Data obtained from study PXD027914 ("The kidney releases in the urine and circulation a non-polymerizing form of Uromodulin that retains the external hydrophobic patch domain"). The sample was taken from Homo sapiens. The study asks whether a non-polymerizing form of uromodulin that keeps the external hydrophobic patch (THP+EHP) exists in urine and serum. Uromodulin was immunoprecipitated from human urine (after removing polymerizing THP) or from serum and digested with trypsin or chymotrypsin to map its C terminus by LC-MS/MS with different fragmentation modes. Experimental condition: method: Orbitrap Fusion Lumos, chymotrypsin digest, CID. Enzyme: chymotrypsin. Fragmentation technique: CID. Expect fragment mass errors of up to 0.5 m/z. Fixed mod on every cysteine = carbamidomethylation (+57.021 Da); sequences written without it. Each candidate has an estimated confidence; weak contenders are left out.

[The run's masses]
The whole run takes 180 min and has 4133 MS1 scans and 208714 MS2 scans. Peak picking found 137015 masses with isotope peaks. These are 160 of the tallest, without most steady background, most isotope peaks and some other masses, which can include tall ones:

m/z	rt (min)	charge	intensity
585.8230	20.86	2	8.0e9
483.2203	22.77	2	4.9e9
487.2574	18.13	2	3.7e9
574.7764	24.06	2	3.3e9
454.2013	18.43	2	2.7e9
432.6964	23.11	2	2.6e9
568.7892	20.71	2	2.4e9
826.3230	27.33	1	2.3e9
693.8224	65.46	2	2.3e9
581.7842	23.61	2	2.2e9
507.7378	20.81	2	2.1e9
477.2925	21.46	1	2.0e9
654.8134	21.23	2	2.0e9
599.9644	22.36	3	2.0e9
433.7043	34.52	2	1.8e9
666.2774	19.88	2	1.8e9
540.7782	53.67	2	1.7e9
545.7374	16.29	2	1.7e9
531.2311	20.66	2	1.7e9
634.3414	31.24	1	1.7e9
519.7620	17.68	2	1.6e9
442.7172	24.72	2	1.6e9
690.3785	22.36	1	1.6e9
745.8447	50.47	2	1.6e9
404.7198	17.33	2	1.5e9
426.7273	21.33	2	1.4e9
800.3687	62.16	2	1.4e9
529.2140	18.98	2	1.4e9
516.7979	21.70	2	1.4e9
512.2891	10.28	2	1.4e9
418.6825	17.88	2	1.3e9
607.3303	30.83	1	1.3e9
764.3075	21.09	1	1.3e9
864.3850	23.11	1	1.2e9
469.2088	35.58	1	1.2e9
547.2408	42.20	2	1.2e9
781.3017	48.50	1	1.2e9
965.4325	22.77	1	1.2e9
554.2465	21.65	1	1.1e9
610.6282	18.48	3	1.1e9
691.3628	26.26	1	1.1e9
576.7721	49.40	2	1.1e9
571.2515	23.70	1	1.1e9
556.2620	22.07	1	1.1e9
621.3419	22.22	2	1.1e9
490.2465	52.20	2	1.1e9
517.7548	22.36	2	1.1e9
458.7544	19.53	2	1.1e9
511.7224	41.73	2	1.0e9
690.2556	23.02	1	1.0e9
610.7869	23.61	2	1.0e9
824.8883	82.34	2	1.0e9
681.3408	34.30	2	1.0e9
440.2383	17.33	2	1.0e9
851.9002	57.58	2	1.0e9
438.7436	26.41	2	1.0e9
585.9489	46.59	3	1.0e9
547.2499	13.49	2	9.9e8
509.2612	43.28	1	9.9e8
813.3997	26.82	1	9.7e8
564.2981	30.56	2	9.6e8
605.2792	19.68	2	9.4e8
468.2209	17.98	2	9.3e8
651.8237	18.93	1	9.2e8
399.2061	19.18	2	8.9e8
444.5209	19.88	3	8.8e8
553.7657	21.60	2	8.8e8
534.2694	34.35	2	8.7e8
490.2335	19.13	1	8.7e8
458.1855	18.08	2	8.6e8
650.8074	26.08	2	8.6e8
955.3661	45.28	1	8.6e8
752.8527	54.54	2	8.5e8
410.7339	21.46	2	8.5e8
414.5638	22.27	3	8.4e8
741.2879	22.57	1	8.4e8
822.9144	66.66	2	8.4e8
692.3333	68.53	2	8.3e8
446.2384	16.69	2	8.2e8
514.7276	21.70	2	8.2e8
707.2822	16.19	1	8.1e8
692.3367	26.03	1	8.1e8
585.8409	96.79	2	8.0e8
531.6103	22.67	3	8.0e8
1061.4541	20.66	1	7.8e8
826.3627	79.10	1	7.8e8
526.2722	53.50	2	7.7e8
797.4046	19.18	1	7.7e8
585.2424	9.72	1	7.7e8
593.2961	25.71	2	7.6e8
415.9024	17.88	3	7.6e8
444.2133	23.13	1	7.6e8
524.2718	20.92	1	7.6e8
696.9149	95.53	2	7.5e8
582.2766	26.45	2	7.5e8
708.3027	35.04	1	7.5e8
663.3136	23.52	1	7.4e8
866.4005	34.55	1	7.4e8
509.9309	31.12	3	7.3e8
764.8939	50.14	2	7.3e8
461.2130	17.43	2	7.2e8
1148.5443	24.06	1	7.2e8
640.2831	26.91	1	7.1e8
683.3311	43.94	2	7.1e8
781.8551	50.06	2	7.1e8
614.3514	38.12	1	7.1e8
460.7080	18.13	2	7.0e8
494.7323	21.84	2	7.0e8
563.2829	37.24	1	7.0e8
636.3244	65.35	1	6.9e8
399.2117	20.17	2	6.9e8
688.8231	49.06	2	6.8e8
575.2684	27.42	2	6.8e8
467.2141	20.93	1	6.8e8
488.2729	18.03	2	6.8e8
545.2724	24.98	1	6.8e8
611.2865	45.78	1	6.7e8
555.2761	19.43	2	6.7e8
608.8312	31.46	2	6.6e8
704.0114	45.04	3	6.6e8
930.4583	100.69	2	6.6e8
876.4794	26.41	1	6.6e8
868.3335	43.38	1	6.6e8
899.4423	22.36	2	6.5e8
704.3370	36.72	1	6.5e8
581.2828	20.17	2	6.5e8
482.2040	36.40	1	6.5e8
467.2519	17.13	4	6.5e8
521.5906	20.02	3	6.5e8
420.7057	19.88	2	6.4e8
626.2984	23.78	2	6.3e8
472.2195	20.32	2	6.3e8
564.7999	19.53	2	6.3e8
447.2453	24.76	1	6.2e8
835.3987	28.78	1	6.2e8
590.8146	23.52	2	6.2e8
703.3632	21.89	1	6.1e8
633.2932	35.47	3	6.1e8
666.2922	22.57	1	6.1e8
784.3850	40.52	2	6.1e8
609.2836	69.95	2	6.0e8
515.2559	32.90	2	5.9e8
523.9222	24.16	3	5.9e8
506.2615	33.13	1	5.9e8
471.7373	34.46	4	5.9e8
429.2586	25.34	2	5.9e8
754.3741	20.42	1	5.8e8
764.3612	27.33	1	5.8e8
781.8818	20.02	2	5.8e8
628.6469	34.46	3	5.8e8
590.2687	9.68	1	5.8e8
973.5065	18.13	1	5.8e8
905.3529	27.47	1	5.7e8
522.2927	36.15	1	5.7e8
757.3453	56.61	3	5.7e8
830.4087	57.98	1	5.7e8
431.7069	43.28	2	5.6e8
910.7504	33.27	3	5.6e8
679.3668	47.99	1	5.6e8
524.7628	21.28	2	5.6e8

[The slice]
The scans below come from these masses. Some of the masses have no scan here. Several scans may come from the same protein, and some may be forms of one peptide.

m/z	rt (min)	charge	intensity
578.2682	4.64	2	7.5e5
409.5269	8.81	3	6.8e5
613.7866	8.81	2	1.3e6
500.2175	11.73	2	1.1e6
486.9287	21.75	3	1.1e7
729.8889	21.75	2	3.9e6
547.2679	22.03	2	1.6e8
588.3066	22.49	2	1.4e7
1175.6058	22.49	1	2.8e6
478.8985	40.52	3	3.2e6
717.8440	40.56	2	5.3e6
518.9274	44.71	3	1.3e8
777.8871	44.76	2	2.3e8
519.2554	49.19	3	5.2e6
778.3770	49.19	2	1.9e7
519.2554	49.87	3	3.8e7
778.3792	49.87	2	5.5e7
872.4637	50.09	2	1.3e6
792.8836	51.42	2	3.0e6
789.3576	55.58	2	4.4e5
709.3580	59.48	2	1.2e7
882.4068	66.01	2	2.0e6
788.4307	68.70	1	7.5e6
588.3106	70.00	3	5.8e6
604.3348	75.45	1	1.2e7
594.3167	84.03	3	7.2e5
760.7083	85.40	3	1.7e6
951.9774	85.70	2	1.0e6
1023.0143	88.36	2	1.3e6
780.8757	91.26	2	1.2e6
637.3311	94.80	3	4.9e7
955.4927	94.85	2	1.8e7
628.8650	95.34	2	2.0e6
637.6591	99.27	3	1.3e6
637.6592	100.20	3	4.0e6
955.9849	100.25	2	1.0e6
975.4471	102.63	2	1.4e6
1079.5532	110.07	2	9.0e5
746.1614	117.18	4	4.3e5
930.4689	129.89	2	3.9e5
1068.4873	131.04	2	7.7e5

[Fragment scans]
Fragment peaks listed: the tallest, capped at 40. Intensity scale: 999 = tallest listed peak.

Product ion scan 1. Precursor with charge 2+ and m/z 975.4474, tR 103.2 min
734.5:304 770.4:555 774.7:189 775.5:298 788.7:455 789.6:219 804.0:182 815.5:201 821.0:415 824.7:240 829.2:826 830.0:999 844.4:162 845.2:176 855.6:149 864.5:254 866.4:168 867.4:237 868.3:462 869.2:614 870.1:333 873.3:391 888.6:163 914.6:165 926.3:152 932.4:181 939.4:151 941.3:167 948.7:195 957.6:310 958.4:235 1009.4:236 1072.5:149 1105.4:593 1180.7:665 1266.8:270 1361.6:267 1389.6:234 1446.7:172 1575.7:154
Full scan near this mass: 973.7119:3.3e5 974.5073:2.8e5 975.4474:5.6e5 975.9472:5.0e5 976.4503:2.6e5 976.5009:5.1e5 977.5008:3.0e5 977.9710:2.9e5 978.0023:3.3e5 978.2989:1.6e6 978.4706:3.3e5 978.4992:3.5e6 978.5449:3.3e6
Likeliest peptide: TLECGPPWGHPEPTVSW
Estimated confidence: very strong
Ions assigned: 815.5 is y7; 1009.4 is y9 +GH; 1389.6 is y12 +PPW; 1446.7 is y13 +G; 804.0 is y14++ +C; 868.3 is y15++ +E; 941.3 is b8; 1361.6 is b12; 830.0 is b15++ +PTV; 873.3 is b16++ +S

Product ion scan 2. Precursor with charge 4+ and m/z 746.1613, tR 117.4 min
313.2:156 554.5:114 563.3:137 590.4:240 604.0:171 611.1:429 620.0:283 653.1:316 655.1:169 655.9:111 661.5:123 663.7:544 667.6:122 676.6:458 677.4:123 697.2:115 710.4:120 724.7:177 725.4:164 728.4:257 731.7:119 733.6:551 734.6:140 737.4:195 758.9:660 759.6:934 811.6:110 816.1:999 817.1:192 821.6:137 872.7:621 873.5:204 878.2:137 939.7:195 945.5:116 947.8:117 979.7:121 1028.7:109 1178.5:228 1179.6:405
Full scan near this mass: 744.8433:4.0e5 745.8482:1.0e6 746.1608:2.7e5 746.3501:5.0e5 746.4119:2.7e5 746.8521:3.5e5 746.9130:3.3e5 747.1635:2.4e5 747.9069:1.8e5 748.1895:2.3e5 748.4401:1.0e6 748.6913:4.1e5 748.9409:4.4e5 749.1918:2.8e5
Likeliest peptide: AVRIQLEN[Deamidated]VTLLNPDPAEGPKPRPAVW
Estimated confidence: weak
Runners-up: AVRIQ[Deamidated]LENVTLLNPDPAEGPKPRPAVW, very weak
Ions assigned, assuming the first: 725.4 is y6; 653.1 is y12++; 710.4 is y13++ +D; 758.9 is y14++ +P; 816.1 is y15++ +N; 872.7 is y16++ +L; 563.3 is b10++; 676.6 is b12++ +LL; 733.6 is b13++ +N; 620.0 is b11++ or y17+++

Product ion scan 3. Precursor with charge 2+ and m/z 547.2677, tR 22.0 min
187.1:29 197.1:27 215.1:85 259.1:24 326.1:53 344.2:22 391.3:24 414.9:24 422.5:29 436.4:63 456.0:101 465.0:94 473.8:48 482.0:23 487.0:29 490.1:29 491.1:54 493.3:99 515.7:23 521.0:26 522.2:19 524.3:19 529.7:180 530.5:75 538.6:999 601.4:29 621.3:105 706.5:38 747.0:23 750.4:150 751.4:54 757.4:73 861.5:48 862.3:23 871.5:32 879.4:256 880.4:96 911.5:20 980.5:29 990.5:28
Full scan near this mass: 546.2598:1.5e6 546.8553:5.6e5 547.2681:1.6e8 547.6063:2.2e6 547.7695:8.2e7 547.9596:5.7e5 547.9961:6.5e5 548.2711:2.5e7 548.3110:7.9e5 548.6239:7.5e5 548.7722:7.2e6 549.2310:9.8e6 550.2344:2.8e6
Likeliest peptide: LTEEQRNGF
Estimated confidence: very strong
Ions assigned: 493.3 is y4; 621.3 is y5 +Q; 750.4 is y6 +E; 879.4 is y7 +E; 980.5 is y8 +T; 215.1 is b2 +LT; 344.2 is b3 +E; 601.4 is b5 +EQ; 757.4 is b6 +R; 871.5 is b7 +N; 465.0 is b8++ +G; 861.5 is y7-H2O; 197.1 is b2-H2O; 326.1 is b3-H2O; 911.5 is b8-NH3; 456.0 is b8-H2O++; 187.1 is a2; 538.6 is precursor-H2O++; 751.4 is y6 iso1; 880.4 is y7 iso1

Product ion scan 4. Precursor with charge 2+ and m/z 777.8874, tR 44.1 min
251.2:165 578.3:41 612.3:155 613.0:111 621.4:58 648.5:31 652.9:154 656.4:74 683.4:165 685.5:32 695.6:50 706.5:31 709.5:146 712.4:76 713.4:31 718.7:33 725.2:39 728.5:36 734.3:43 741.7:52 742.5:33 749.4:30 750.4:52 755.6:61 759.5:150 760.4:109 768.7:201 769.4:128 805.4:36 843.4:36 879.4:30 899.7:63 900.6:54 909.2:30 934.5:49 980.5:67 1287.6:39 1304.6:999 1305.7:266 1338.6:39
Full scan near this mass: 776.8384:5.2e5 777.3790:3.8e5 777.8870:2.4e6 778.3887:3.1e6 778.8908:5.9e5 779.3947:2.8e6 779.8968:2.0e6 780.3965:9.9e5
Against scan 3, this peptide measures about 461.24 Da heavier. Shared peaks include scan 3's y5, y6, y7 and y8. Shifted by that mass: that scan's b3 to 805.4 (b7 here).
Likeliest peptide: HLPNLTEEQRNGF
Estimated confidence: very strong
Ions assigned: 621.4 is y5; 750.4 is y6 +E; 879.4 is y7 +E; 980.5 is y8 +T; 1304.6 is y11 +PNL; 652.9 is y11++; 709.5 is y12++ +L; 251.2 is b2 +HL; 805.4 is b7; 934.5 is b8 +E; 1287.6 is y11-NH3; 768.7 is precursor-H2O++; 1305.7 is y11 iso1

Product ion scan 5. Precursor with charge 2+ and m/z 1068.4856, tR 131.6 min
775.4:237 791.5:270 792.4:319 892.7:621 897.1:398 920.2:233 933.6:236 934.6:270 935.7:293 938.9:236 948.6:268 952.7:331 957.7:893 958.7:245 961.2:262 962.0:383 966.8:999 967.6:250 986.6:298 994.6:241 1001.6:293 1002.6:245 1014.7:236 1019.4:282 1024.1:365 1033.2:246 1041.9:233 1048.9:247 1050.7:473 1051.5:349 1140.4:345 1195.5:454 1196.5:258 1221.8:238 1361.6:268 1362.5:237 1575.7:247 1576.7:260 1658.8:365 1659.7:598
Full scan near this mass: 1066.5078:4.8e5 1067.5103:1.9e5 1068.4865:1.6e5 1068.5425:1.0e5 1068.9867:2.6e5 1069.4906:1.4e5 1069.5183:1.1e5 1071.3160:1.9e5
Compared with scan 1, this peptide measures about 186.08 Da heavier. Recurring here: that scan's b12. Moved by the same mass, divided by the ion's charge: scan 1's b16++ to 966.8 (b17++ here), y7 to 1001.6 (y8 here), y9 to 1195.5 (y10 here), y12 to 1575.7 (y13 here), y14++ to 897.1 (y15++ here).
Likeliest peptide: TLECGPPWGHPEPTVSWW
Estimated confidence: strong
Ions assigned: 775.4 is y6; 1001.6 is y8 +PE; 1195.5 is y10 +GH; 1575.7 is y13 +PPW; 897.1 is y15++ +CG; 1361.6 is b12; 1658.8 is b15 +PTV; 966.8 is b17++ +SW; 1196.5 is y10 iso1; 1362.5 is b12 iso1; 1576.7 is y13 iso1

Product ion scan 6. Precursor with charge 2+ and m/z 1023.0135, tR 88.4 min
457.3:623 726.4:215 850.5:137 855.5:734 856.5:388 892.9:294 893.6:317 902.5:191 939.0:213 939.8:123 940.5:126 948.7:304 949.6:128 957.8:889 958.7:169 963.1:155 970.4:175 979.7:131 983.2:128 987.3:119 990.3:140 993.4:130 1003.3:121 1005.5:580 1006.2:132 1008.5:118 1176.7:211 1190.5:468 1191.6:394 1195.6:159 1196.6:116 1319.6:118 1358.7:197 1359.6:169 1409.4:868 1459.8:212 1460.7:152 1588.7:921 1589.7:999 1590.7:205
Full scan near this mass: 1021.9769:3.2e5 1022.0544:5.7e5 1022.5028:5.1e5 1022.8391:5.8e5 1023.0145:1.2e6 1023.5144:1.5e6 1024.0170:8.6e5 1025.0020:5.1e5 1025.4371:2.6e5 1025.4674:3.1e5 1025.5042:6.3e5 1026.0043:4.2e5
Likeliest peptide: AARVSIQEPQDYTEPVEL
Estimated confidence: very strong
Ions assigned: 457.3 is y4; 850.5 is y7 +YTE; 1190.5 is y10 +PQD; 1319.6 is y11 +E; 987.3 is y17++; 726.4 is b7; 855.5 is b8 +E; 1195.6 is b11 +PQD; 1358.7 is b12 +Y; 1459.8 is b13 +T; 1588.7 is b14 +E; 957.8 is b17++ +PVE; 856.5 is b8 iso1; 1191.6 is y10 iso1; 1196.6 is b11 iso1; 1359.6 is b12 iso1; 1460.7 is b13 iso1; 1589.7 is b14 iso1

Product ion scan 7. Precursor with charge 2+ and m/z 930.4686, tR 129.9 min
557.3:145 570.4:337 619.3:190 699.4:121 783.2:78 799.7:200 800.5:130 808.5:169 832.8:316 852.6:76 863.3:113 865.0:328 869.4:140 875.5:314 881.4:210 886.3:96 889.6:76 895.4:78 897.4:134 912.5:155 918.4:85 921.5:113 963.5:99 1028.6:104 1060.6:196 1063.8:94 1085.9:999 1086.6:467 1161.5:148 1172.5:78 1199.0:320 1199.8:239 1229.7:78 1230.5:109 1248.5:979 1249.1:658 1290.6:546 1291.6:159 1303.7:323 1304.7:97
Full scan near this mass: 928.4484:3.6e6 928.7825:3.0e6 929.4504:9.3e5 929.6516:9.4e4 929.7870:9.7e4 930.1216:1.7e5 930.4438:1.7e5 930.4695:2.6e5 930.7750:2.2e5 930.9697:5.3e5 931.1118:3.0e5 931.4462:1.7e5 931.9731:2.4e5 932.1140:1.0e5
Likeliest peptide: VSIQEPQDYTEPVELL
Estimated confidence: strong
Ions assigned: 570.4 is y5; 699.4 is y6 +E; 800.5 is y7 +T; 963.5 is y8 +Y; 1303.7 is y11 +PQD; 557.3 is b5; 897.4 is b8 +PQD; 1060.6 is b9 +Y; 1161.5 is b10 +T; 1290.6 is b11 +E; 921.5 is precursor-H2O++; 1291.6 is b11 iso1; 1304.7 is y11 iso1

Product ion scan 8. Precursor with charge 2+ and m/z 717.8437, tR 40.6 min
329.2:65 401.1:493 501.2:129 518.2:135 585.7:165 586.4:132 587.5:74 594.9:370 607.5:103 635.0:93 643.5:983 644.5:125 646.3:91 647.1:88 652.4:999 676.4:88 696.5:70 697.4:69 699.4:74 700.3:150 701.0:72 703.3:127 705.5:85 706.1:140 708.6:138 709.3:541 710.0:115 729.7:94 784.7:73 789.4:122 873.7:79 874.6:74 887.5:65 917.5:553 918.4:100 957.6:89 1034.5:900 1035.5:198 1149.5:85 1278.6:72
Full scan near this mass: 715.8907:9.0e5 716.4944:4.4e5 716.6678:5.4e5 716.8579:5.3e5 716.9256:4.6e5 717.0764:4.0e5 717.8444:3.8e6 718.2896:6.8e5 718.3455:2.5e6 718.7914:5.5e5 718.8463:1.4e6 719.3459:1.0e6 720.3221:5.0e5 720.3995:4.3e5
Likeliest peptide: REDFQIQPRDM
Estimated confidence: very strong
Ions assigned: 518.2 is y4; 646.3 is y5 +Q; 887.5 is y7 +QI; 1034.5 is y8 +F; 1149.5 is y9 +D; 1278.6 is y10 +E; 401.1 is b3 +RED; 676.4 is b5 +FQ; 789.4 is b6 +I; 917.5 is b7 +Q; 643.5 is b10++ +PRD; 501.2 is y4-NH3; 709.3 is precursor-H2O++; 918.4 is b7 iso1; 1035.5 is y8 iso1

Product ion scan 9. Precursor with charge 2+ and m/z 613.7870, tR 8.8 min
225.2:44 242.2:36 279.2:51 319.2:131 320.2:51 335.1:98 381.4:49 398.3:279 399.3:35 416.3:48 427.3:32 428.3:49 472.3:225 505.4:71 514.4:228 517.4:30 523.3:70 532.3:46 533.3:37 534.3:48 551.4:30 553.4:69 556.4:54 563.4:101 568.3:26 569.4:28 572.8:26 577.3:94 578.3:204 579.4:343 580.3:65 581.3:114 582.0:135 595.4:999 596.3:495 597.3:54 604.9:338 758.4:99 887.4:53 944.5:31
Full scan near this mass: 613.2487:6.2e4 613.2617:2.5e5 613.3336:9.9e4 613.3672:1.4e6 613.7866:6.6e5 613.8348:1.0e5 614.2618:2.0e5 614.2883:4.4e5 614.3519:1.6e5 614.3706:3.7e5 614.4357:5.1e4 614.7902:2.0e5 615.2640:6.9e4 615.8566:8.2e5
Likeliest peptide: ARAEKSDEGTY
Estimated confidence: very strong
Ions assigned: 578.3 is y10++; 428.3 is b4; 556.4 is b5 +K; 758.4 is b7 +SD; 887.4 is b8 +E; 944.5 is b9 +G; 604.9 is precursor-H2O++

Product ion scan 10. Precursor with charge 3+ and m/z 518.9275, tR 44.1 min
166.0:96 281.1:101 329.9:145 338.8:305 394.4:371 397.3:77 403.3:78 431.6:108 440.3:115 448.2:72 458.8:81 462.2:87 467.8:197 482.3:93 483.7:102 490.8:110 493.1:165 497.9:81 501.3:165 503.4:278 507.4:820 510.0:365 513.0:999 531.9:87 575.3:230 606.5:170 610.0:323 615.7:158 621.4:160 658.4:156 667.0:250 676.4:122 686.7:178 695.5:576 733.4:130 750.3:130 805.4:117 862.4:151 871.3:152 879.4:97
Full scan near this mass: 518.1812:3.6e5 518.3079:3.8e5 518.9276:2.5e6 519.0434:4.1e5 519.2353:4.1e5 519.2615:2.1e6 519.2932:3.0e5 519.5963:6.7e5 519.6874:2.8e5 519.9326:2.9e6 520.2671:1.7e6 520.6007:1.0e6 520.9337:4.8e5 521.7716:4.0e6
The same neutral mass as scan 4, in a different charge state and at about the same time. Recurring here: that scan's b7, y5, y6 and y7.
Likeliest peptide: HLPNLTEEQRNGF
Estimated confidence: very strong
Ions assigned: 166.0 is y1 +F; 493.1 is y4 +RNG; 621.4 is y5 +Q; 750.3 is y6 +E; 879.4 is y7 +E; 440.3 is y7++; 490.8 is y8++ +T; 462.2 is b4; 575.3 is b5 +L; 676.4 is b6 +T; 338.8 is b6++; 805.4 is b7 +E; 403.3 is b7++; 467.8 is b8++ +E; 531.9 is b9++ +Q; 610.0 is b10++ +R; 667.0 is b11++ +N; 695.5 is b12++ +G; 862.4 is y7-NH3; 329.9 is b6-H2O++; 394.4 is b7-H2O++; 458.8 is b8-H2O++; 513.0 is precursor-H2O+++

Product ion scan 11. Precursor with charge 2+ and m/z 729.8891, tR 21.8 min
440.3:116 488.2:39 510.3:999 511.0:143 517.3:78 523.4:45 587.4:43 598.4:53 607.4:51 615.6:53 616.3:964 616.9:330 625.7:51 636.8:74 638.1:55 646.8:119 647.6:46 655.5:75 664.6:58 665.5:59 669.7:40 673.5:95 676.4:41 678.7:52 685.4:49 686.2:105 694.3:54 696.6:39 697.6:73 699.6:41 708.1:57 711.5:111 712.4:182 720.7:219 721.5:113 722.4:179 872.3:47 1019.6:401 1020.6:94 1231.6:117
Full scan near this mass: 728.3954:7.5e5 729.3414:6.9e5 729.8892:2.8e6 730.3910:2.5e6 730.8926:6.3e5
Likeliest peptide: LNPDPAEGPKPRPA
Estimated confidence: very strong
Ions assigned: 665.5 is y6; 722.4 is y7 +G; 1019.6 is y10 +PAE; 1231.6 is y12 +PD; 616.3 is y12++; 673.5 is y13++ +N; 685.4 is b13++; 607.4 is y12-H2O++; 440.3 is b4 or y4; 510.3 is y10++ or b10++; 720.7 is precursor-H2O++; 1020.6 is y10 iso1

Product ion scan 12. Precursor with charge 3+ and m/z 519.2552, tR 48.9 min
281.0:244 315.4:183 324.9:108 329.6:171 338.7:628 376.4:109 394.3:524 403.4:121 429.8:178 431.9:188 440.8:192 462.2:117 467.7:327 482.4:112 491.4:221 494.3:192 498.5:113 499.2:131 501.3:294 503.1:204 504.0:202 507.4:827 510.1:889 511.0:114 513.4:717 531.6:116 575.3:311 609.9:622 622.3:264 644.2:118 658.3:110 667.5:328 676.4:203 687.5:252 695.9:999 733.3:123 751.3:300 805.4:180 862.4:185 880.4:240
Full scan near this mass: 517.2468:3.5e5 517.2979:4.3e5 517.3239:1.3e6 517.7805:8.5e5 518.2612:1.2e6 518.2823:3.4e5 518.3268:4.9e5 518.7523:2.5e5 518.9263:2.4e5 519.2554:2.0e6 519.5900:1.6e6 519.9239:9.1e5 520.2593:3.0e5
Against scan 10, this peptide measures about 0.98 Da heavier. The peaks in common include that scan's b6++, b7, b7++, b8++, b10++, b11++, b12++ and y7++.
Likeliest peptide: HLPNLTEEQRN[Deamidated]GF
Estimated confidence: very strong
Ions assigned: 494.3 is y4; 622.3 is y5 +Q; 751.3 is y6 +E; 376.4 is y6++; 880.4 is y7 +E; 440.8 is y7++; 491.4 is y8++ +T; 462.2 is b4; 575.3 is b5 +L; 676.4 is b6 +T; 338.7 is b6++; 805.4 is b7 +E; 403.4 is b7++; 467.7 is b8++ +E; 609.9 is b10++ +QR; 667.5 is b11++ +N[Deamidated]; 695.9 is b12++ +G; 733.3 is y6-H2O; 862.4 is y7-H2O; 482.4 is y8-H2O++; 394.3 is b7-H2O++; 658.3 is b6-H2O or b11-H2O++; 513.4 is precursor-H2O+++

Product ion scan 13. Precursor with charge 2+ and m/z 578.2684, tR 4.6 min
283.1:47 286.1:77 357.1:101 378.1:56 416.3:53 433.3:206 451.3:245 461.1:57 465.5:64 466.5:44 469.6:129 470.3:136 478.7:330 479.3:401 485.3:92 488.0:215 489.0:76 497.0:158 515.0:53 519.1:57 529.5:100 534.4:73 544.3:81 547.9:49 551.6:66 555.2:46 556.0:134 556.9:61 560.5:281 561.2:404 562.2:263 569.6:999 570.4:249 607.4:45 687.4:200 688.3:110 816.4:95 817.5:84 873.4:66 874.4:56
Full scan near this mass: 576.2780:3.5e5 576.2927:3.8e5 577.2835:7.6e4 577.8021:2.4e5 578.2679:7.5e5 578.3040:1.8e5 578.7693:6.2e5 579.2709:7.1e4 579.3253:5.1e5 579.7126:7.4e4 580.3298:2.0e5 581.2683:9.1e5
Relative to scan 9, this peptide measures about 71.04 Da lighter. Moved by the same mass: scan 9's b4 to 357.1 (b3 here), b5 to 485.3 (b4 here), b7 to 687.4 (b6 here), b8 to 816.4 (b7 here), b9 to 873.4 (b8 here).
Likeliest peptide: RAEKSDEGTY
Estimated confidence: very strong
Ions assigned: 283.1 is y2 +TY; 357.1 is b3 +RAE; 485.3 is b4 +K; 687.4 is b6 +SD; 816.4 is b7 +E; 873.4 is b8 +G; 488.0 is b9++ +T; 451.3 is y4-H2O; 555.2 is b5-NH3; 569.6 is precursor-H2O++; 688.3 is b6 iso1

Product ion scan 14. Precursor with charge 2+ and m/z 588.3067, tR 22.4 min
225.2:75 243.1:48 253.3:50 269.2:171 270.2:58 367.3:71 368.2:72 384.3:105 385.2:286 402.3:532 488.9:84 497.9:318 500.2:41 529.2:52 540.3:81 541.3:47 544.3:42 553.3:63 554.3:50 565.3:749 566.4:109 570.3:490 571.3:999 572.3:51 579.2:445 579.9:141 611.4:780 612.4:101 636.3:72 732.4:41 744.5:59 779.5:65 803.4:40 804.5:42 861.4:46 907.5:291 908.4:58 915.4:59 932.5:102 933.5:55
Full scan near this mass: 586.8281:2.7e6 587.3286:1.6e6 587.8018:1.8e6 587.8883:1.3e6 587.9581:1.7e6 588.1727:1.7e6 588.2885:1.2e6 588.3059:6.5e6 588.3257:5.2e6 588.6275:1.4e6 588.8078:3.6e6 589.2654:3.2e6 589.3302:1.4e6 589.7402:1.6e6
Likeliest peptide: KVSGPAAPAQSY
Estimated confidence: very strong
Ions assigned: 269.2 is y2 +SY; 565.3 is y5 +PAQ; 636.3 is y6 +A; 804.5 is y8 +PA; 861.4 is y9 +G; 540.3 is b6; 611.4 is b7 +A; 779.5 is b9 +PA; 907.5 is b10 +Q; 497.9 is b11++ +S; 488.9 is b11-H2O++; 579.2 is precursor-H2O++; 566.4 is y5 iso1; 612.4 is b7 iso1; 908.4 is b10 iso1

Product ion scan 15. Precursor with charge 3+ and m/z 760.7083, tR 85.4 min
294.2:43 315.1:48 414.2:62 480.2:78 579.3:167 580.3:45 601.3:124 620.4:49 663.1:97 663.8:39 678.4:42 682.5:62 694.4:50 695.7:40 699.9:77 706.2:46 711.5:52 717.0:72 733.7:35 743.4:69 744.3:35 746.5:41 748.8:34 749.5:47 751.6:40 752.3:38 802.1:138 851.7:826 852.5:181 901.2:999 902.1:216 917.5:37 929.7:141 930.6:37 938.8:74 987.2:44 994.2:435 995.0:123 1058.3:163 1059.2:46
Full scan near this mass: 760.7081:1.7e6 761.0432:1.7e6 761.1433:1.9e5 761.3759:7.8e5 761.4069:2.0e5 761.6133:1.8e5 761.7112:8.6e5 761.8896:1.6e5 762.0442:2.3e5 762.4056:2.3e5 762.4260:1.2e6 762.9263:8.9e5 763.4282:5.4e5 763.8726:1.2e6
Likeliest peptide: REDFQIQPRDM[Oxidation]VAVVGEQF
Estimated confidence: very strong
Ions assigned: 294.2 is y2 +QF; 480.2 is y4 +GE; 579.3 is y5 +V; 678.4 is y6 +V; 749.5 is y7 +A; 682.5 is y12++; 746.5 is y13++ +Q; 917.5 is b7; 717.0 is b11++; 802.1 is b13++ +VA; 851.7 is b14++ +V; 901.2 is b15++ +V; 601.3 is b15+++; 929.7 is b16++ +G; 994.2 is b17++ +E; 663.1 is b17+++; 1058.3 is b18++ +Q; 580.3 is y5 iso1

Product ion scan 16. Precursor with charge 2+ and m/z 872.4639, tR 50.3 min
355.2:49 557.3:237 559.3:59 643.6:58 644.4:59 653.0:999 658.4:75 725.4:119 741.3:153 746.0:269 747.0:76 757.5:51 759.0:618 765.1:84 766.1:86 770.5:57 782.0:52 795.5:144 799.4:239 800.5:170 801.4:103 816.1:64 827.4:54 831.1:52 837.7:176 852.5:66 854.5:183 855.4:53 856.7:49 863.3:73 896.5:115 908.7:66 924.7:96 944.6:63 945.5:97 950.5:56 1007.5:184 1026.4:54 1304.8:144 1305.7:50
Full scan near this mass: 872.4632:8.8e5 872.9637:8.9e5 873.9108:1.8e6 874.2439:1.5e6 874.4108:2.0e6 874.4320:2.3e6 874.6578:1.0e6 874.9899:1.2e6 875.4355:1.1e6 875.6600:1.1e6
Against scan 11, this peptide measures about 285.15 Da heavier. Shifted by that mass, divided by the ion's charge: scan 11's y6 to 950.5 (y8 here), y7 to 1007.5 (y9 here), y10 to 1304.8 (y12 here), y12++ to 759.0 (y14++ here), y13++ to 816.1 (y15++ here).
Likeliest peptide: LNPDPAEGPKPRPAVW
Estimated confidence: strong
Ions assigned: 725.4 is y6; 950.5 is y8 +PK; 1007.5 is y9 +G; 1304.8 is y12 +PAE; 653.0 is y12++; 759.0 is y14++ +PD; 816.1 is y15++ +N; 770.5 is b15++; 1305.7 is y12 iso1

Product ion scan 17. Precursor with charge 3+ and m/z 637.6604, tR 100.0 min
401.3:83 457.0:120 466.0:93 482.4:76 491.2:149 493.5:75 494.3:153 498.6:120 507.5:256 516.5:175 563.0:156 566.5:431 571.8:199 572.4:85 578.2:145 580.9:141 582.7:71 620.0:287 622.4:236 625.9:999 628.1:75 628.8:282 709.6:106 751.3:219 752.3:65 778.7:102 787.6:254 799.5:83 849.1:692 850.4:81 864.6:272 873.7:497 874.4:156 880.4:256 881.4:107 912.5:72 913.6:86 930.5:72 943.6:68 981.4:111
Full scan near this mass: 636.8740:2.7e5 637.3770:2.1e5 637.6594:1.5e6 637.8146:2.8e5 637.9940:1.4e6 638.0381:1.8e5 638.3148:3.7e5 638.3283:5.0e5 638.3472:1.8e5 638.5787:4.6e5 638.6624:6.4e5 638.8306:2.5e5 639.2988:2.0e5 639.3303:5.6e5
Against scan 12, this peptide measures about 355.22 Da heavier. Recurring here: scan 12's y4, y5, y6, y7 and y8++. Moved by the same mass, divided by the ion's charge: scan 12's b5 to 930.5 (b8 here), b6++ to 516.5 (b9++ here), b7++ to 580.9 (b10++ here), b10++ to 787.6 (b13++ here), b12++ to 873.7 (b15++ here).
Likeliest peptide: EILHLPNLTEEQRN[Deamidated]GF
Estimated confidence: strong
Ions assigned: 494.3 is y4; 622.4 is y5 +Q; 751.3 is y6 +E; 880.4 is y7 +E; 981.4 is y8 +T; 491.2 is y8++; 493.5 is b4; 930.5 is b8; 466.0 is b8++; 516.5 is b9++ +T; 580.9 is b10++ +E; 709.6 is b12++ +EQ; 787.6 is b13++ +R; 873.7 is b15++ +N[Deamidated]G; 582.7 is b15+++; 482.4 is y8-H2O++; 799.5 is b7-H2O; 912.5 is b8-H2O; 457.0 is b8-H2O++; 507.5 is b9-H2O++; 571.8 is b10-H2O++; 864.6 is b15-H2O++; 778.7 is y13++ or b13-H2O++; 752.3 is y6 iso1; 881.4 is y7 iso1

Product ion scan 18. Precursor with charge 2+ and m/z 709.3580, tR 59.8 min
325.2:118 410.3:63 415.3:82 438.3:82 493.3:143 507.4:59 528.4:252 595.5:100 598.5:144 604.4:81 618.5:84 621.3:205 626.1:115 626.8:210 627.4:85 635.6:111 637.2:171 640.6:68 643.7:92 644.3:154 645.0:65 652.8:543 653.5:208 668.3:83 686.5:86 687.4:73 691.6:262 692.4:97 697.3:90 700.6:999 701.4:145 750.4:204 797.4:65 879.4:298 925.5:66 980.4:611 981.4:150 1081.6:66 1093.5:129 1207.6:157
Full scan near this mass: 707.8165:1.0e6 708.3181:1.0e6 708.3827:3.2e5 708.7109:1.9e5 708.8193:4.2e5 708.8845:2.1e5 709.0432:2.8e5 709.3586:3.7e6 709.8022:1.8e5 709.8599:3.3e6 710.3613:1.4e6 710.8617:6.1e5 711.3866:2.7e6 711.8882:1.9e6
Relative to scan 4, this peptide measures about 137.06 Da lighter. The peaks in common include scan 4's y5, y6, y7, y8 and y11++. Shifted by that mass: that scan's b7 to 668.3 (b6 here), b8 to 797.4 (b7 here).
Likeliest peptide: LPNLTEEQRNGF
Estimated confidence: very strong
Ions assigned: 493.3 is y4; 621.3 is y5 +Q; 750.4 is y6 +E; 879.4 is y7 +E; 980.4 is y8 +T; 1093.5 is y9 +L; 1207.6 is y10 +N; 604.4 is y10++; 652.8 is y11++ +P; 325.2 is b3 +LPN; 438.3 is b4 +L; 668.3 is b6 +TE; 797.4 is b7 +E; 925.5 is b8 +Q; 1081.6 is b9 +R; 598.5 is b10++ +N; 626.8 is b11++ +G; 410.3 is a4; 700.6 is precursor-H2O++; 981.4 is y8 iso1

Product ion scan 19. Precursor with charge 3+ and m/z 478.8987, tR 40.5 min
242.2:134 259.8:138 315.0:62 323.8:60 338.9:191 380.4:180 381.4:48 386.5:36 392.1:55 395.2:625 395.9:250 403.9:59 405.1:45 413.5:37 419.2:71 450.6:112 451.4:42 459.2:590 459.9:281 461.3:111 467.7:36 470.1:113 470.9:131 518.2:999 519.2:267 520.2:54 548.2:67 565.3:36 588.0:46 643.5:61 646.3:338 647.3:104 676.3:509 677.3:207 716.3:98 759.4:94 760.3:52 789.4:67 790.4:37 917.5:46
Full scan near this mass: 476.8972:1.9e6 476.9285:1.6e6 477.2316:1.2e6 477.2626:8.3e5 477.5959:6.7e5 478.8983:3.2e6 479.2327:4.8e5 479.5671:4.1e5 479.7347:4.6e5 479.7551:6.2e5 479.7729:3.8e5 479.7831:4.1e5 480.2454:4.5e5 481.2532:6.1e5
The same neutral mass as scan 8, at another charge and at about the same time. The peaks in common include scan 8's b5, b6, b7, b10++, y4 and y5.
Likeliest peptide: REDFQIQPRDM
Estimated confidence: very strong
Ions assigned: 518.2 is y4; 259.8 is y4++; 646.3 is y5 +Q; 323.8 is y5++; 759.4 is y6 +I; 380.4 is y6++; 548.2 is b4; 676.3 is b5 +Q; 338.9 is b5++; 789.4 is b6 +I; 395.2 is b6++; 917.5 is b7 +Q; 459.2 is b7++; 643.5 is b10++ +PRD; 519.2 is y4 iso1; 647.3 is y5 iso1; 677.3 is b5 iso1; 760.3 is y6 iso1; 790.4 is b6 iso1

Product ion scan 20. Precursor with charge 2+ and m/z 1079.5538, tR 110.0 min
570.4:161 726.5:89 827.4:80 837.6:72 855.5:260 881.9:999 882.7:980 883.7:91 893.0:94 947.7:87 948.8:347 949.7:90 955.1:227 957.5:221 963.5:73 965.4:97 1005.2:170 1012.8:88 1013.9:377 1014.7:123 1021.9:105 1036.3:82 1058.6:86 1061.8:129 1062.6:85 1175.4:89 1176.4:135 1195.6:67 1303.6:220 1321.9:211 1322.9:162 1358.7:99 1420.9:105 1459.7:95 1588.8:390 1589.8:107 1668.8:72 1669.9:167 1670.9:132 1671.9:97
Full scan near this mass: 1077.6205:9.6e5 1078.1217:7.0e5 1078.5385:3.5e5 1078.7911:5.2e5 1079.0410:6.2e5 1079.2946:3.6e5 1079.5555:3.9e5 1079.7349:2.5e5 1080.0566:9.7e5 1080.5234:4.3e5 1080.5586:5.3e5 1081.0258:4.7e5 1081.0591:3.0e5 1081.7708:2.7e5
Compared with scan 6, the neutral mass is about 113.08 Da heavier. The peaks in common include that scan's b7, b8, b11, b12, b13, b14 and b17++. Shifted by that mass: scan 6's y4 to 570.4 (y5 here), y7 to 963.5 (y8 here), y10 to 1303.6 (y11 here).
Likeliest peptide: AARVSIQEPQDYTEPVELL
Estimated confidence: very strong
Ions assigned: 570.4 is y5; 963.5 is y8 +YTE; 1303.6 is y11 +PQD; 726.5 is b7; 855.5 is b8 +E; 1195.6 is b11 +PQD; 1358.7 is b12 +Y; 1459.7 is b13 +T; 1588.8 is b14 +E; 893.0 is b16++ +PV; 957.5 is b17++ +E; 1013.9 is b18++ +L; 837.6 is b8-H2O; 1668.8 is b15-NH3; 827.4 is a8; 1589.8 is b14 iso1

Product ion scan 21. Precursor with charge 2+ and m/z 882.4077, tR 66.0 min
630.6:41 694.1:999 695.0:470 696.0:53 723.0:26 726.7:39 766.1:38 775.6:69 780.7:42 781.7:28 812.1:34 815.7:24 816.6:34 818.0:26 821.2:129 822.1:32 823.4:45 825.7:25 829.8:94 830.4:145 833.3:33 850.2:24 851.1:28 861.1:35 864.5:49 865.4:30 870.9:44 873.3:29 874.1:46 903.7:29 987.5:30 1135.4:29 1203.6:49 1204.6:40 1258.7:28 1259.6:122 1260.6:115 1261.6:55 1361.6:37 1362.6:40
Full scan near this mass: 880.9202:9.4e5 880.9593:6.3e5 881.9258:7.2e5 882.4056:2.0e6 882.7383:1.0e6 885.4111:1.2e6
Relative to scan 1, this peptide measures about 186.08 Da lighter. Shared peaks include scan 1's b12 and b15++. Moved by the same mass: that scan's y9 to 823.4 (y8 here), y12 to 1203.6 (y11 here), y13 to 1260.6 (y12 here).
Likeliest peptide: TLECGPPWGHPEPTVS
Estimated confidence: very strong
Ions assigned: 823.4 is y8; 1203.6 is y11 +PPW; 1260.6 is y12 +G; 1135.4 is b10; 1361.6 is b12 +PE; 829.8 is b15++ +PTV; 821.2 is b15-H2O++; 1261.6 is y12 iso1

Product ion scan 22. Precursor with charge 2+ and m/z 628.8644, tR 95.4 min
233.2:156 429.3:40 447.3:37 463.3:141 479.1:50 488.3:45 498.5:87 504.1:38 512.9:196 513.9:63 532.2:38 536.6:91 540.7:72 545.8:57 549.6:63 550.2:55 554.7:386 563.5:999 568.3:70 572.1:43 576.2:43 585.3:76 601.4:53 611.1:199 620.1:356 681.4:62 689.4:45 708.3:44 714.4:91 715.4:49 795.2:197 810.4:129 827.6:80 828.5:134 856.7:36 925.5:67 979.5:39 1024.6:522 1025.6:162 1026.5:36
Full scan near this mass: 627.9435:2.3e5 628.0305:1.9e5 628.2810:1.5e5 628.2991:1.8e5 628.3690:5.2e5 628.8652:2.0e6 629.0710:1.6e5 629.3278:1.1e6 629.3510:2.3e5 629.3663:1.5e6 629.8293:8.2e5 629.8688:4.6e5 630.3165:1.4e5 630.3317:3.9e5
Likeliest peptide: AVRIQLEN[Deamidated]VTL
Estimated confidence: very strong
Ions assigned: 233.2 is y2 +TL; 447.3 is y4 +N[Deamidated]V; 576.2 is y5 +E; 689.4 is y6 +L; 568.3 is b5; 681.4 is b6 +L; 810.4 is b7 +E; 925.5 is b8 +N[Deamidated]; 463.3 is b8++; 1024.6 is b9 +V; 512.9 is b9++; 563.5 is b10++ +T; 429.3 is y4-H2O; 620.1 is precursor-H2O++; 1025.6 is b9 iso1

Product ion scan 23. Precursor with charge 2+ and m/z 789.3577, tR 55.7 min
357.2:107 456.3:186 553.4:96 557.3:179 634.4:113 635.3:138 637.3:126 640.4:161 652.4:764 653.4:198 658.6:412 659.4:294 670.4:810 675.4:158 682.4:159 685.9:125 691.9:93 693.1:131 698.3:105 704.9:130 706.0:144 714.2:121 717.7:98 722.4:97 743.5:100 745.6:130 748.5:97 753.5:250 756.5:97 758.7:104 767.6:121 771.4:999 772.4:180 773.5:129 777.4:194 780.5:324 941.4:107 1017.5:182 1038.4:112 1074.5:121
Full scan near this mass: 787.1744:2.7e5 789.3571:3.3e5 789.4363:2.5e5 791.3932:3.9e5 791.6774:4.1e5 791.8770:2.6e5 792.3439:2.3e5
Relative to scan 21, the neutral mass is about 186.10 Da lighter. Shifted by that mass: that scan's y8 to 637.3 (y6 here), y11 to 1017.5 (y9 here), y12 to 1074.5 (y10 here).
Likeliest peptide: TLECGPPWGHPEPT
Estimated confidence: moderate
Ions assigned: 637.3 is y6; 1017.5 is y9 +PPW; 1074.5 is y10 +G; 682.4 is y12++ +EC; 658.6 is b6; 941.4 is b8 +PW; 640.4 is b6-H2O; 780.5 is precursor-H2O++

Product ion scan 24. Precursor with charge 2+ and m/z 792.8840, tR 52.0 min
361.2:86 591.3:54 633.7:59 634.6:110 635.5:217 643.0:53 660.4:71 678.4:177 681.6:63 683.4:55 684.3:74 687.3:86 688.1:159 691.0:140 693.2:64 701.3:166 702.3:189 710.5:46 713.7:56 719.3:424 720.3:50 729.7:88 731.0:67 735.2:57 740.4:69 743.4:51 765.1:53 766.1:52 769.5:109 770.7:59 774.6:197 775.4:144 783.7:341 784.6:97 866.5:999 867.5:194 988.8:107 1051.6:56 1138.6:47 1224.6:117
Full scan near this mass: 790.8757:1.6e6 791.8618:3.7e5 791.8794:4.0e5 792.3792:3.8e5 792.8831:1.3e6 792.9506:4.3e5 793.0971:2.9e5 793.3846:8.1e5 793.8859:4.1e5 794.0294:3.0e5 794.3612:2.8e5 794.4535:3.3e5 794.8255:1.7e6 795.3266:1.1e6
Likeliest peptide: SCQASGQPPPTIRW
Estimated confidence: very strong
Ions assigned: 361.2 is y2 +RW; 769.5 is y6; 866.5 is y7 +P; 1051.6 is y9 +GQ; 1138.6 is y10 +S; 591.3 is b6; 719.3 is b7 +Q; 1224.6 is b12; 691.0 is b13++ +R; 660.4 is y12-H2O++; 740.4 is y13-H2O++; 701.3 is b7-H2O; 702.3 is b7-NH3; 783.7 is precursor-H2O++; 720.3 is b7 iso1; 770.7 is y6 iso1; 867.5 is y7 iso1

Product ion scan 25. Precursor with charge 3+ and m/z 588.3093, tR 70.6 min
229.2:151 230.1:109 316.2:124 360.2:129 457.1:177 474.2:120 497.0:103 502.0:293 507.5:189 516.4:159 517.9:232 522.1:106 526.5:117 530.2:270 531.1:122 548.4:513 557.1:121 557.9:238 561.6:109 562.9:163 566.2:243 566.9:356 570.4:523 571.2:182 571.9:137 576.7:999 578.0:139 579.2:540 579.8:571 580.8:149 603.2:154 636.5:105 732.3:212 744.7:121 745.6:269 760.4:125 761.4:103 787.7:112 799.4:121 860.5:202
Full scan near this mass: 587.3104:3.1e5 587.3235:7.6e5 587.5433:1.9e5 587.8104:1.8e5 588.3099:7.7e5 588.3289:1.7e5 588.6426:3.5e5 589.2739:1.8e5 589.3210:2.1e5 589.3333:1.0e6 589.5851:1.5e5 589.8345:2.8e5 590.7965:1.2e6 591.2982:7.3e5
Against scan 17, this peptide measures about 148.05 Da lighter. The peaks in common include that scan's b9++ and b13++. Moved by the same mass: that scan's y5 to 474.2 (y4 here), y6 to 603.2 (y5 here), y7 to 732.3 (y6 here).
Likeliest peptide: EILHLPNLTEEQRNG
Estimated confidence: very strong
Ions assigned: 474.2 is y4; 603.2 is y5 +E; 732.3 is y6 +E; 579.2 is y10++; 516.4 is b9++; 787.7 is b13++; 570.4 is y10-H2O++

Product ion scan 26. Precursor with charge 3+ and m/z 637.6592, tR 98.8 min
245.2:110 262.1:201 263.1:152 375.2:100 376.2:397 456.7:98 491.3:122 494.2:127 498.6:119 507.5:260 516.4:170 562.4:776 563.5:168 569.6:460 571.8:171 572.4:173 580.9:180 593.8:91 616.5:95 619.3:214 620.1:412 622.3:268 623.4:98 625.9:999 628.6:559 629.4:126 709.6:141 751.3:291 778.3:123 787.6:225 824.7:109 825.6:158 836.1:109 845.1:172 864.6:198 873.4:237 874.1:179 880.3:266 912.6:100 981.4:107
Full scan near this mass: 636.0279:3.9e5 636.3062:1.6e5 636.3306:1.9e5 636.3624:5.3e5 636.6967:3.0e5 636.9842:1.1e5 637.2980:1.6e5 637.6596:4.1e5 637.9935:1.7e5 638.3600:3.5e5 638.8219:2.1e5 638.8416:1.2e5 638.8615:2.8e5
The same precursor as scan 17. The peaks in common include that scan's b13++, b15++, y4, y5, y6, y7, y8 and y8++.
Likeliest peptide: EILHLPNLTEEQRN[Deamidated]GF
Estimated confidence: very strong
Ions assigned: 494.2 is y4; 622.3 is y5 +Q; 751.3 is y6 +E; 376.2 is y6++; 880.3 is y7 +E; 981.4 is y8 +T; 491.3 is y8++; 516.4 is b9++; 580.9 is b10++ +E; 709.6 is b12++ +EQ; 787.6 is b13++ +R; 845.1 is b14++ +N[Deamidated]; 873.4 is b15++ +G; 456.7 is b8-H2O++; 507.5 is b9-H2O++; 571.8 is b10-H2O++; 836.1 is b14-H2O++; 864.6 is b15-H2O++; 778.3 is y13++ or b13-H2O++; 623.4 is y5 iso1

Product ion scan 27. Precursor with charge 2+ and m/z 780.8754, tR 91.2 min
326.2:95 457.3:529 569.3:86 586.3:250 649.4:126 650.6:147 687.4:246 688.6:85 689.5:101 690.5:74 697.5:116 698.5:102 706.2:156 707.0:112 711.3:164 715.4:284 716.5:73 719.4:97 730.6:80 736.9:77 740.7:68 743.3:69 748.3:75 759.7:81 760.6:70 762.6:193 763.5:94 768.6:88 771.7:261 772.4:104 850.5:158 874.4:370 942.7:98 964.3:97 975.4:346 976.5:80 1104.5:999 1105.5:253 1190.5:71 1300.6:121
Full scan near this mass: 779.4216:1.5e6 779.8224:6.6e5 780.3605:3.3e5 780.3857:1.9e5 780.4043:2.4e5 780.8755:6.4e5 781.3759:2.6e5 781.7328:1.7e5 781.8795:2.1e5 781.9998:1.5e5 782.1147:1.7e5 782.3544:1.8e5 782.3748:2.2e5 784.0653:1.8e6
Compared with scan 6, this peptide measures about 484.28 Da lighter. Shared peaks include scan 6's y4, y7 and y10. Shifted by that mass: scan 6's b11 to 711.3 (b6 here), b12 to 874.4 (b7 here), b13 to 975.4 (b8 here), b14 to 1104.5 (b9 here).
Likeliest peptide: IQEPQDYTEPVEL
Estimated confidence: very strong
Ions assigned: 457.3 is y4; 586.3 is y5 +E; 687.4 is y6 +T; 850.5 is y7 +Y; 1190.5 is y10 +PQD; 711.3 is b6; 874.4 is b7 +Y; 975.4 is b8 +T; 1104.5 is b9 +E; 1300.6 is b11 +PV; 569.3 is y5-NH3; 771.7 is precursor-H2O++; 688.6 is y6 iso1; 976.5 is b8 iso1; 1105.5 is b9 iso1

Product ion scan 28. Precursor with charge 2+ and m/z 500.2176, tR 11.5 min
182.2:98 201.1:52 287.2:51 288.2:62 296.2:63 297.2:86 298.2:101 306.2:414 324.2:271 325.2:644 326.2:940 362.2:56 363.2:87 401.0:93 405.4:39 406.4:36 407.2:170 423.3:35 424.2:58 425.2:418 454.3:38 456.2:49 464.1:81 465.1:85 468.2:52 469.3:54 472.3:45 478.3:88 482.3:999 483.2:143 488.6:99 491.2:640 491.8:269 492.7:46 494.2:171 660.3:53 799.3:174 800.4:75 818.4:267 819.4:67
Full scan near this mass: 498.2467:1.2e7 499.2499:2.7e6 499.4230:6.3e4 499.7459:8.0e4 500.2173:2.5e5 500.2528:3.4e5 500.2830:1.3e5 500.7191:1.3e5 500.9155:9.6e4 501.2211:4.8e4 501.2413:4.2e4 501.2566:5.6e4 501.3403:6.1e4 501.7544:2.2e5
Relative to scan 9, the neutral mass is about 227.14 Da lighter. Shifted by that mass, divided by the ion's charge: scan 9's b4 to 201.1 (b2 here), b8 to 660.3 (b6 here), y10++ to 465.1 (y8++ here).
Likeliest peptide: AEKSDEGTY
Estimated confidence: very strong
Ions assigned: 182.2 is y1 +Y; 469.3 is y4 +EGT; 799.3 is y7 +KSD; 465.1 is y8++ +E; 201.1 is b2 +AE; 660.3 is b6; 818.4 is b8 +GT; 491.2 is precursor-H2O++; 819.4 is b8 iso1

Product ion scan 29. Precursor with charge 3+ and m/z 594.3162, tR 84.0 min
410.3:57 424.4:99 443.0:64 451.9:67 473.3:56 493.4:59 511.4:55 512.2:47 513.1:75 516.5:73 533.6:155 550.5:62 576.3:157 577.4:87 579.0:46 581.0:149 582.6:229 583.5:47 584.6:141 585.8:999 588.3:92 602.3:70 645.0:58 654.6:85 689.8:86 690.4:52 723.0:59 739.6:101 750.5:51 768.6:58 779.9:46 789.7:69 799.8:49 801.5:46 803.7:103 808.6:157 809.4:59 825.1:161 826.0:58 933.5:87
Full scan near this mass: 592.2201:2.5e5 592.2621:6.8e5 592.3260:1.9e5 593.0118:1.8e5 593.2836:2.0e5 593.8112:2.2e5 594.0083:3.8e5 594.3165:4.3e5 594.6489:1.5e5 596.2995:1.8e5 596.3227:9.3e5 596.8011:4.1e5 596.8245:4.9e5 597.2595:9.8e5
Relative to scan 10, this peptide measures about 226.17 Da heavier. Recurring here: scan 10's y4 and y6. Shifted by that mass, divided by the ion's charge: that scan's b5 to 801.5 (b7 here), b6++ to 451.9 (b8++ here), b7++ to 516.5 (b9++ here), b8++ to 581.0 (b10++ here), b9++ to 645.0 (b11++ here).
Likeliest peptide: ILHLPNLTEEQRNGF
Estimated confidence: very strong
Ions assigned: 493.4 is y4; 750.5 is y6 +EQ; 801.5 is b7; 451.9 is b8++ +T; 516.5 is b9++ +E; 581.0 is b10++ +E; 645.0 is b11++ +Q; 723.0 is b12++ +R; 779.9 is b13++ +N; 808.6 is b14++ +G

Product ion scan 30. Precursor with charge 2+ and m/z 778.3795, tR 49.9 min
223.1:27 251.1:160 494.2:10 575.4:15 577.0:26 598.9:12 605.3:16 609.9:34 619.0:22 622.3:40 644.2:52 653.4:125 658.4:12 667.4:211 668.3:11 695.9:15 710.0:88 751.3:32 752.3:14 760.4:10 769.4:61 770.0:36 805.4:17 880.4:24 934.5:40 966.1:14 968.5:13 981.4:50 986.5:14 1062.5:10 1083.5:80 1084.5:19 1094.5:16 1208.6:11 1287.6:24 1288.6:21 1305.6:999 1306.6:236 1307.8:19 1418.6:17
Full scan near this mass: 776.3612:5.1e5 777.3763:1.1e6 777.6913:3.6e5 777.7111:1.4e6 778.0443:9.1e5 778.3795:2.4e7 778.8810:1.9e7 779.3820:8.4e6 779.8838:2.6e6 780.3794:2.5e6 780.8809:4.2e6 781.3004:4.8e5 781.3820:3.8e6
The same neutral mass as scan 12, at another charge. Shared peaks include scan 12's b5, b7, b10++, b11++, y4, y5, y6 and y7.
Likeliest peptide: HLPNLTEEQRN[Deamidated]GF
Estimated confidence: very strong
Ions assigned: 494.2 is y4; 622.3 is y5 +Q; 751.3 is y6 +E; 880.4 is y7 +E; 981.4 is y8 +T; 1305.6 is y11 +PNL; 653.4 is y11++; 710.0 is y12++ +L; 251.1 is b2 +HL; 575.4 is b5 +PNL; 805.4 is b7 +TE; 934.5 is b8 +E; 1062.5 is b9 +Q; 609.9 is b10++ +R; 667.4 is b11++ +N[Deamidated]; 1287.6 is y11-H2O; 658.4 is b6-H2O; 769.4 is precursor-H2O++; 752.3 is y6 iso1; 1306.6 is y11 iso1

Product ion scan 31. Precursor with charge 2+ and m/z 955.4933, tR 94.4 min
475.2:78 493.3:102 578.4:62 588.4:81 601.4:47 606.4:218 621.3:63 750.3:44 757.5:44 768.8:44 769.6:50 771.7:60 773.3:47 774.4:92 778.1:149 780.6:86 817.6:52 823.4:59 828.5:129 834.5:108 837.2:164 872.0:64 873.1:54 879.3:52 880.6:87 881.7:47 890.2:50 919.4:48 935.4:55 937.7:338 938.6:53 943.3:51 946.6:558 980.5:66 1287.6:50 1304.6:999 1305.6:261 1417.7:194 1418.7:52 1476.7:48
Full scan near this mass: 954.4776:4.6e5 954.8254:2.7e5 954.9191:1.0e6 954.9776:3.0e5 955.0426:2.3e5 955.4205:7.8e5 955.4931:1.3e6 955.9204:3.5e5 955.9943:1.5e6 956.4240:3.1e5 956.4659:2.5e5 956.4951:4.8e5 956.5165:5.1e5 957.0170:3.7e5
Compared with scan 25, the neutral mass is about 147.07 Da heavier. Moved by the same mass: that scan's y4 to 621.3 (y5 here), y5 to 750.3 (y6 here), y6 to 879.3 (y7 here).
Likeliest peptide: EILHLPNLTEEQRNGF
Estimated confidence: very strong
Ions assigned: 621.3 is y5; 750.3 is y6 +E; 879.3 is y7 +E; 980.5 is y8 +T; 1304.6 is y11 +PNL; 1417.7 is y12 +L; 778.1 is y13++ +H; 834.5 is y14++ +L; 606.4 is b5; 817.6 is b7 +PN; 1287.6 is y11-NH3; 588.4 is b5-H2O; 578.4 is a5; 493.3 is y4 or b4; 946.6 is precursor-H2O++; 1305.6 is y11 iso1; 1418.7 is y12 iso1

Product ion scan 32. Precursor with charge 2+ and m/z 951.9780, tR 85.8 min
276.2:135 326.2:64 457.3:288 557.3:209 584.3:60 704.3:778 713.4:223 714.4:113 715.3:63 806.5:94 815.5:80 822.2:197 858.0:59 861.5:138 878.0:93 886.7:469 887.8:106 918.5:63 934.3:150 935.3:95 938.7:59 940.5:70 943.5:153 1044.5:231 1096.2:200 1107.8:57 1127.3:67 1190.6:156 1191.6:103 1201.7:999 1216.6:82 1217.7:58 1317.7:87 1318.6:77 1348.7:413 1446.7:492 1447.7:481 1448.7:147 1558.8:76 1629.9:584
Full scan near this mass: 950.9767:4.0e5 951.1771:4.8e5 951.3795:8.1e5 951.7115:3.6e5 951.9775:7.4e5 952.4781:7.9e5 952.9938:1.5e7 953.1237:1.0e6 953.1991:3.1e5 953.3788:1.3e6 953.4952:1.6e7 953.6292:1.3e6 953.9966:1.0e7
Relative to scan 6, this peptide measures about 142.07 Da lighter. The peaks in common include scan 6's y4 and y10. Moved by the same mass: that scan's b7 to 584.3 (b5 here), b8 to 713.4 (b6 here), b12 to 1216.6 (b10 here), b13 to 1317.7 (b11 here), b14 to 1446.7 (b12 here).
Likeliest peptide: RVSIQEPQDYTEPVEL
Estimated confidence: very strong
Ions assigned: 457.3 is y4; 1190.6 is y10; 1447.7 is y12 +QE; 584.3 is b5; 713.4 is b6 +E; 938.7 is b8 +PQ; 1216.6 is b10 +DY; 1317.7 is b11 +T; 1446.7 is b12 +E; 822.2 is b14++ +PV; 886.7 is b15++ +E; 326.2 is b3-NH3; 714.4 is b6 iso1; 1191.6 is y10 iso1; 1217.7 is b10 iso1; 1318.6 is b11 iso1; 1448.7 is y12 iso1

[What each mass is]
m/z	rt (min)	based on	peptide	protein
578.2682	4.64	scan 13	RAEKSDEGTY	ROBO4
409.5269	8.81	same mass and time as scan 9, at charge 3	ARAEKSDEGTY	ROBO4
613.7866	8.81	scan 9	ARAEKSDEGTY	ROBO4
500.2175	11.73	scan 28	AEKSDEGTY	ROBO4
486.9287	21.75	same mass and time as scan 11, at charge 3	LNPDPAEGPKPRPA	ROBO4
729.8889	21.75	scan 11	LNPDPAEGPKPRPA	ROBO4
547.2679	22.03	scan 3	LTEEQRNGF	spa of Staphylococcus aureus, a contaminant
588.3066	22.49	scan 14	KVSGPAAPAQSY	ROBO4
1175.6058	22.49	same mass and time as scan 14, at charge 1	KVSGPAAPAQSY	ROBO4
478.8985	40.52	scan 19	REDFQIQPRDM	ROBO4
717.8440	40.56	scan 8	REDFQIQPRDM	ROBO4
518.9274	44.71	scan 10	HLPNLTEEQRNGF	spa of Staphylococcus aureus, a contaminant
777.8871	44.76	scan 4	HLPNLTEEQRNGF	spa of Staphylococcus aureus, a contaminant
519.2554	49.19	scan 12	HLPNLTEEQRN[Deamidated]GF	spa of Staphylococcus aureus, a contaminant
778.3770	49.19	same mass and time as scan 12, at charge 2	HLPNLTEEQRN[Deamidated]GF	spa of Staphylococcus aureus, a contaminant
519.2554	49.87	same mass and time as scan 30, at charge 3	HLPNLTEEQRN[Deamidated]GF	spa of Staphylococcus aureus, a contaminant
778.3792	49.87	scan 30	HLPNLTEEQRN[Deamidated]GF	spa of Staphylococcus aureus, a contaminant
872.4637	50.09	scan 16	LNPDPAEGPKPRPAVW	ROBO4
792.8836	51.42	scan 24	SCQASGQPPPTIRW	ROBO4
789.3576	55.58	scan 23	TLECGPPWGHPEPT (uncertain)	ROBO4, if the peptide is right
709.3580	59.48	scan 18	LPNLTEEQRNGF	spa of Staphylococcus aureus, a contaminant
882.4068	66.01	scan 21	TLECGPPWGHPEPTVS	ROBO4
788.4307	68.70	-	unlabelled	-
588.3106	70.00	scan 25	EILHLPNLTEEQRNG	spa of Staphylococcus aureus, a contaminant
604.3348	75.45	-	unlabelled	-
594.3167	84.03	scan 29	ILHLPNLTEEQRNGF	spa of Staphylococcus aureus, a contaminant
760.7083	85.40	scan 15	REDFQIQPRDM[Oxidation]VAVVGEQF	ROBO4
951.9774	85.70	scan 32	RVSIQEPQDYTEPVEL	ROBO4
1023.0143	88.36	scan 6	AARVSIQEPQDYTEPVEL	ROBO4
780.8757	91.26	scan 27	IQEPQDYTEPVEL	ROBO4
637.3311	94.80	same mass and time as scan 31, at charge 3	EILHLPNLTEEQRNGF	spa of Staphylococcus aureus, a contaminant
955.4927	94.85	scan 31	EILHLPNLTEEQRNGF	spa of Staphylococcus aureus, a contaminant
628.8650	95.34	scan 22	AVRIQLEN[Deamidated]VTL	ROBO4
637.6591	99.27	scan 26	EILHLPNLTEEQRN[Deamidated]GF	spa of Staphylococcus aureus, a contaminant
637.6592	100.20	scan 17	EILHLPNLTEEQRN[Deamidated]GF	spa of Staphylococcus aureus, a contaminant
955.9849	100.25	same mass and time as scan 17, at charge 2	EILHLPNLTEEQRN[Deamidated]GF	spa of Staphylococcus aureus, a contaminant
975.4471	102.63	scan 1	TLECGPPWGHPEPTVSW	ROBO4
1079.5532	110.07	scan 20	AARVSIQEPQDYTEPVELL	ROBO4
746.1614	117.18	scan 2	AVRIQLEN[Deamidated]VTLLNPDPAEGPKPRPAVW (site uncertain)	ROBO4
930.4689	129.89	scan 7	VSIQEPQDYTEPVELL	ROBO4
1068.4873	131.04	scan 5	TLECGPPWGHPEPTVSWW	ROBO4

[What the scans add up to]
- Scans 1, 2, 5, 6, 7, 8, 9, 11, 13, 14, 15, 16, 19, 20, 21, 22, 24, 27, 28 and 32: 19 peptides of Roundabout homolog 4 (ROBO4, Q8WZ75). These scans cover residues 52-65, 136-172, 195-205, 220-265 and 269-280 of its 1007 residues. Scan 23 may belong here too.
- Scans 3, 4, 10, 12, 17, 18, 25, 26, 29, 30 and 31: 6 peptides of Immunoglobulin G-binding protein A (spa, P38507, Staphylococcus aureus), a common contaminant. These scans cover residues 284-299 of its 508 residues.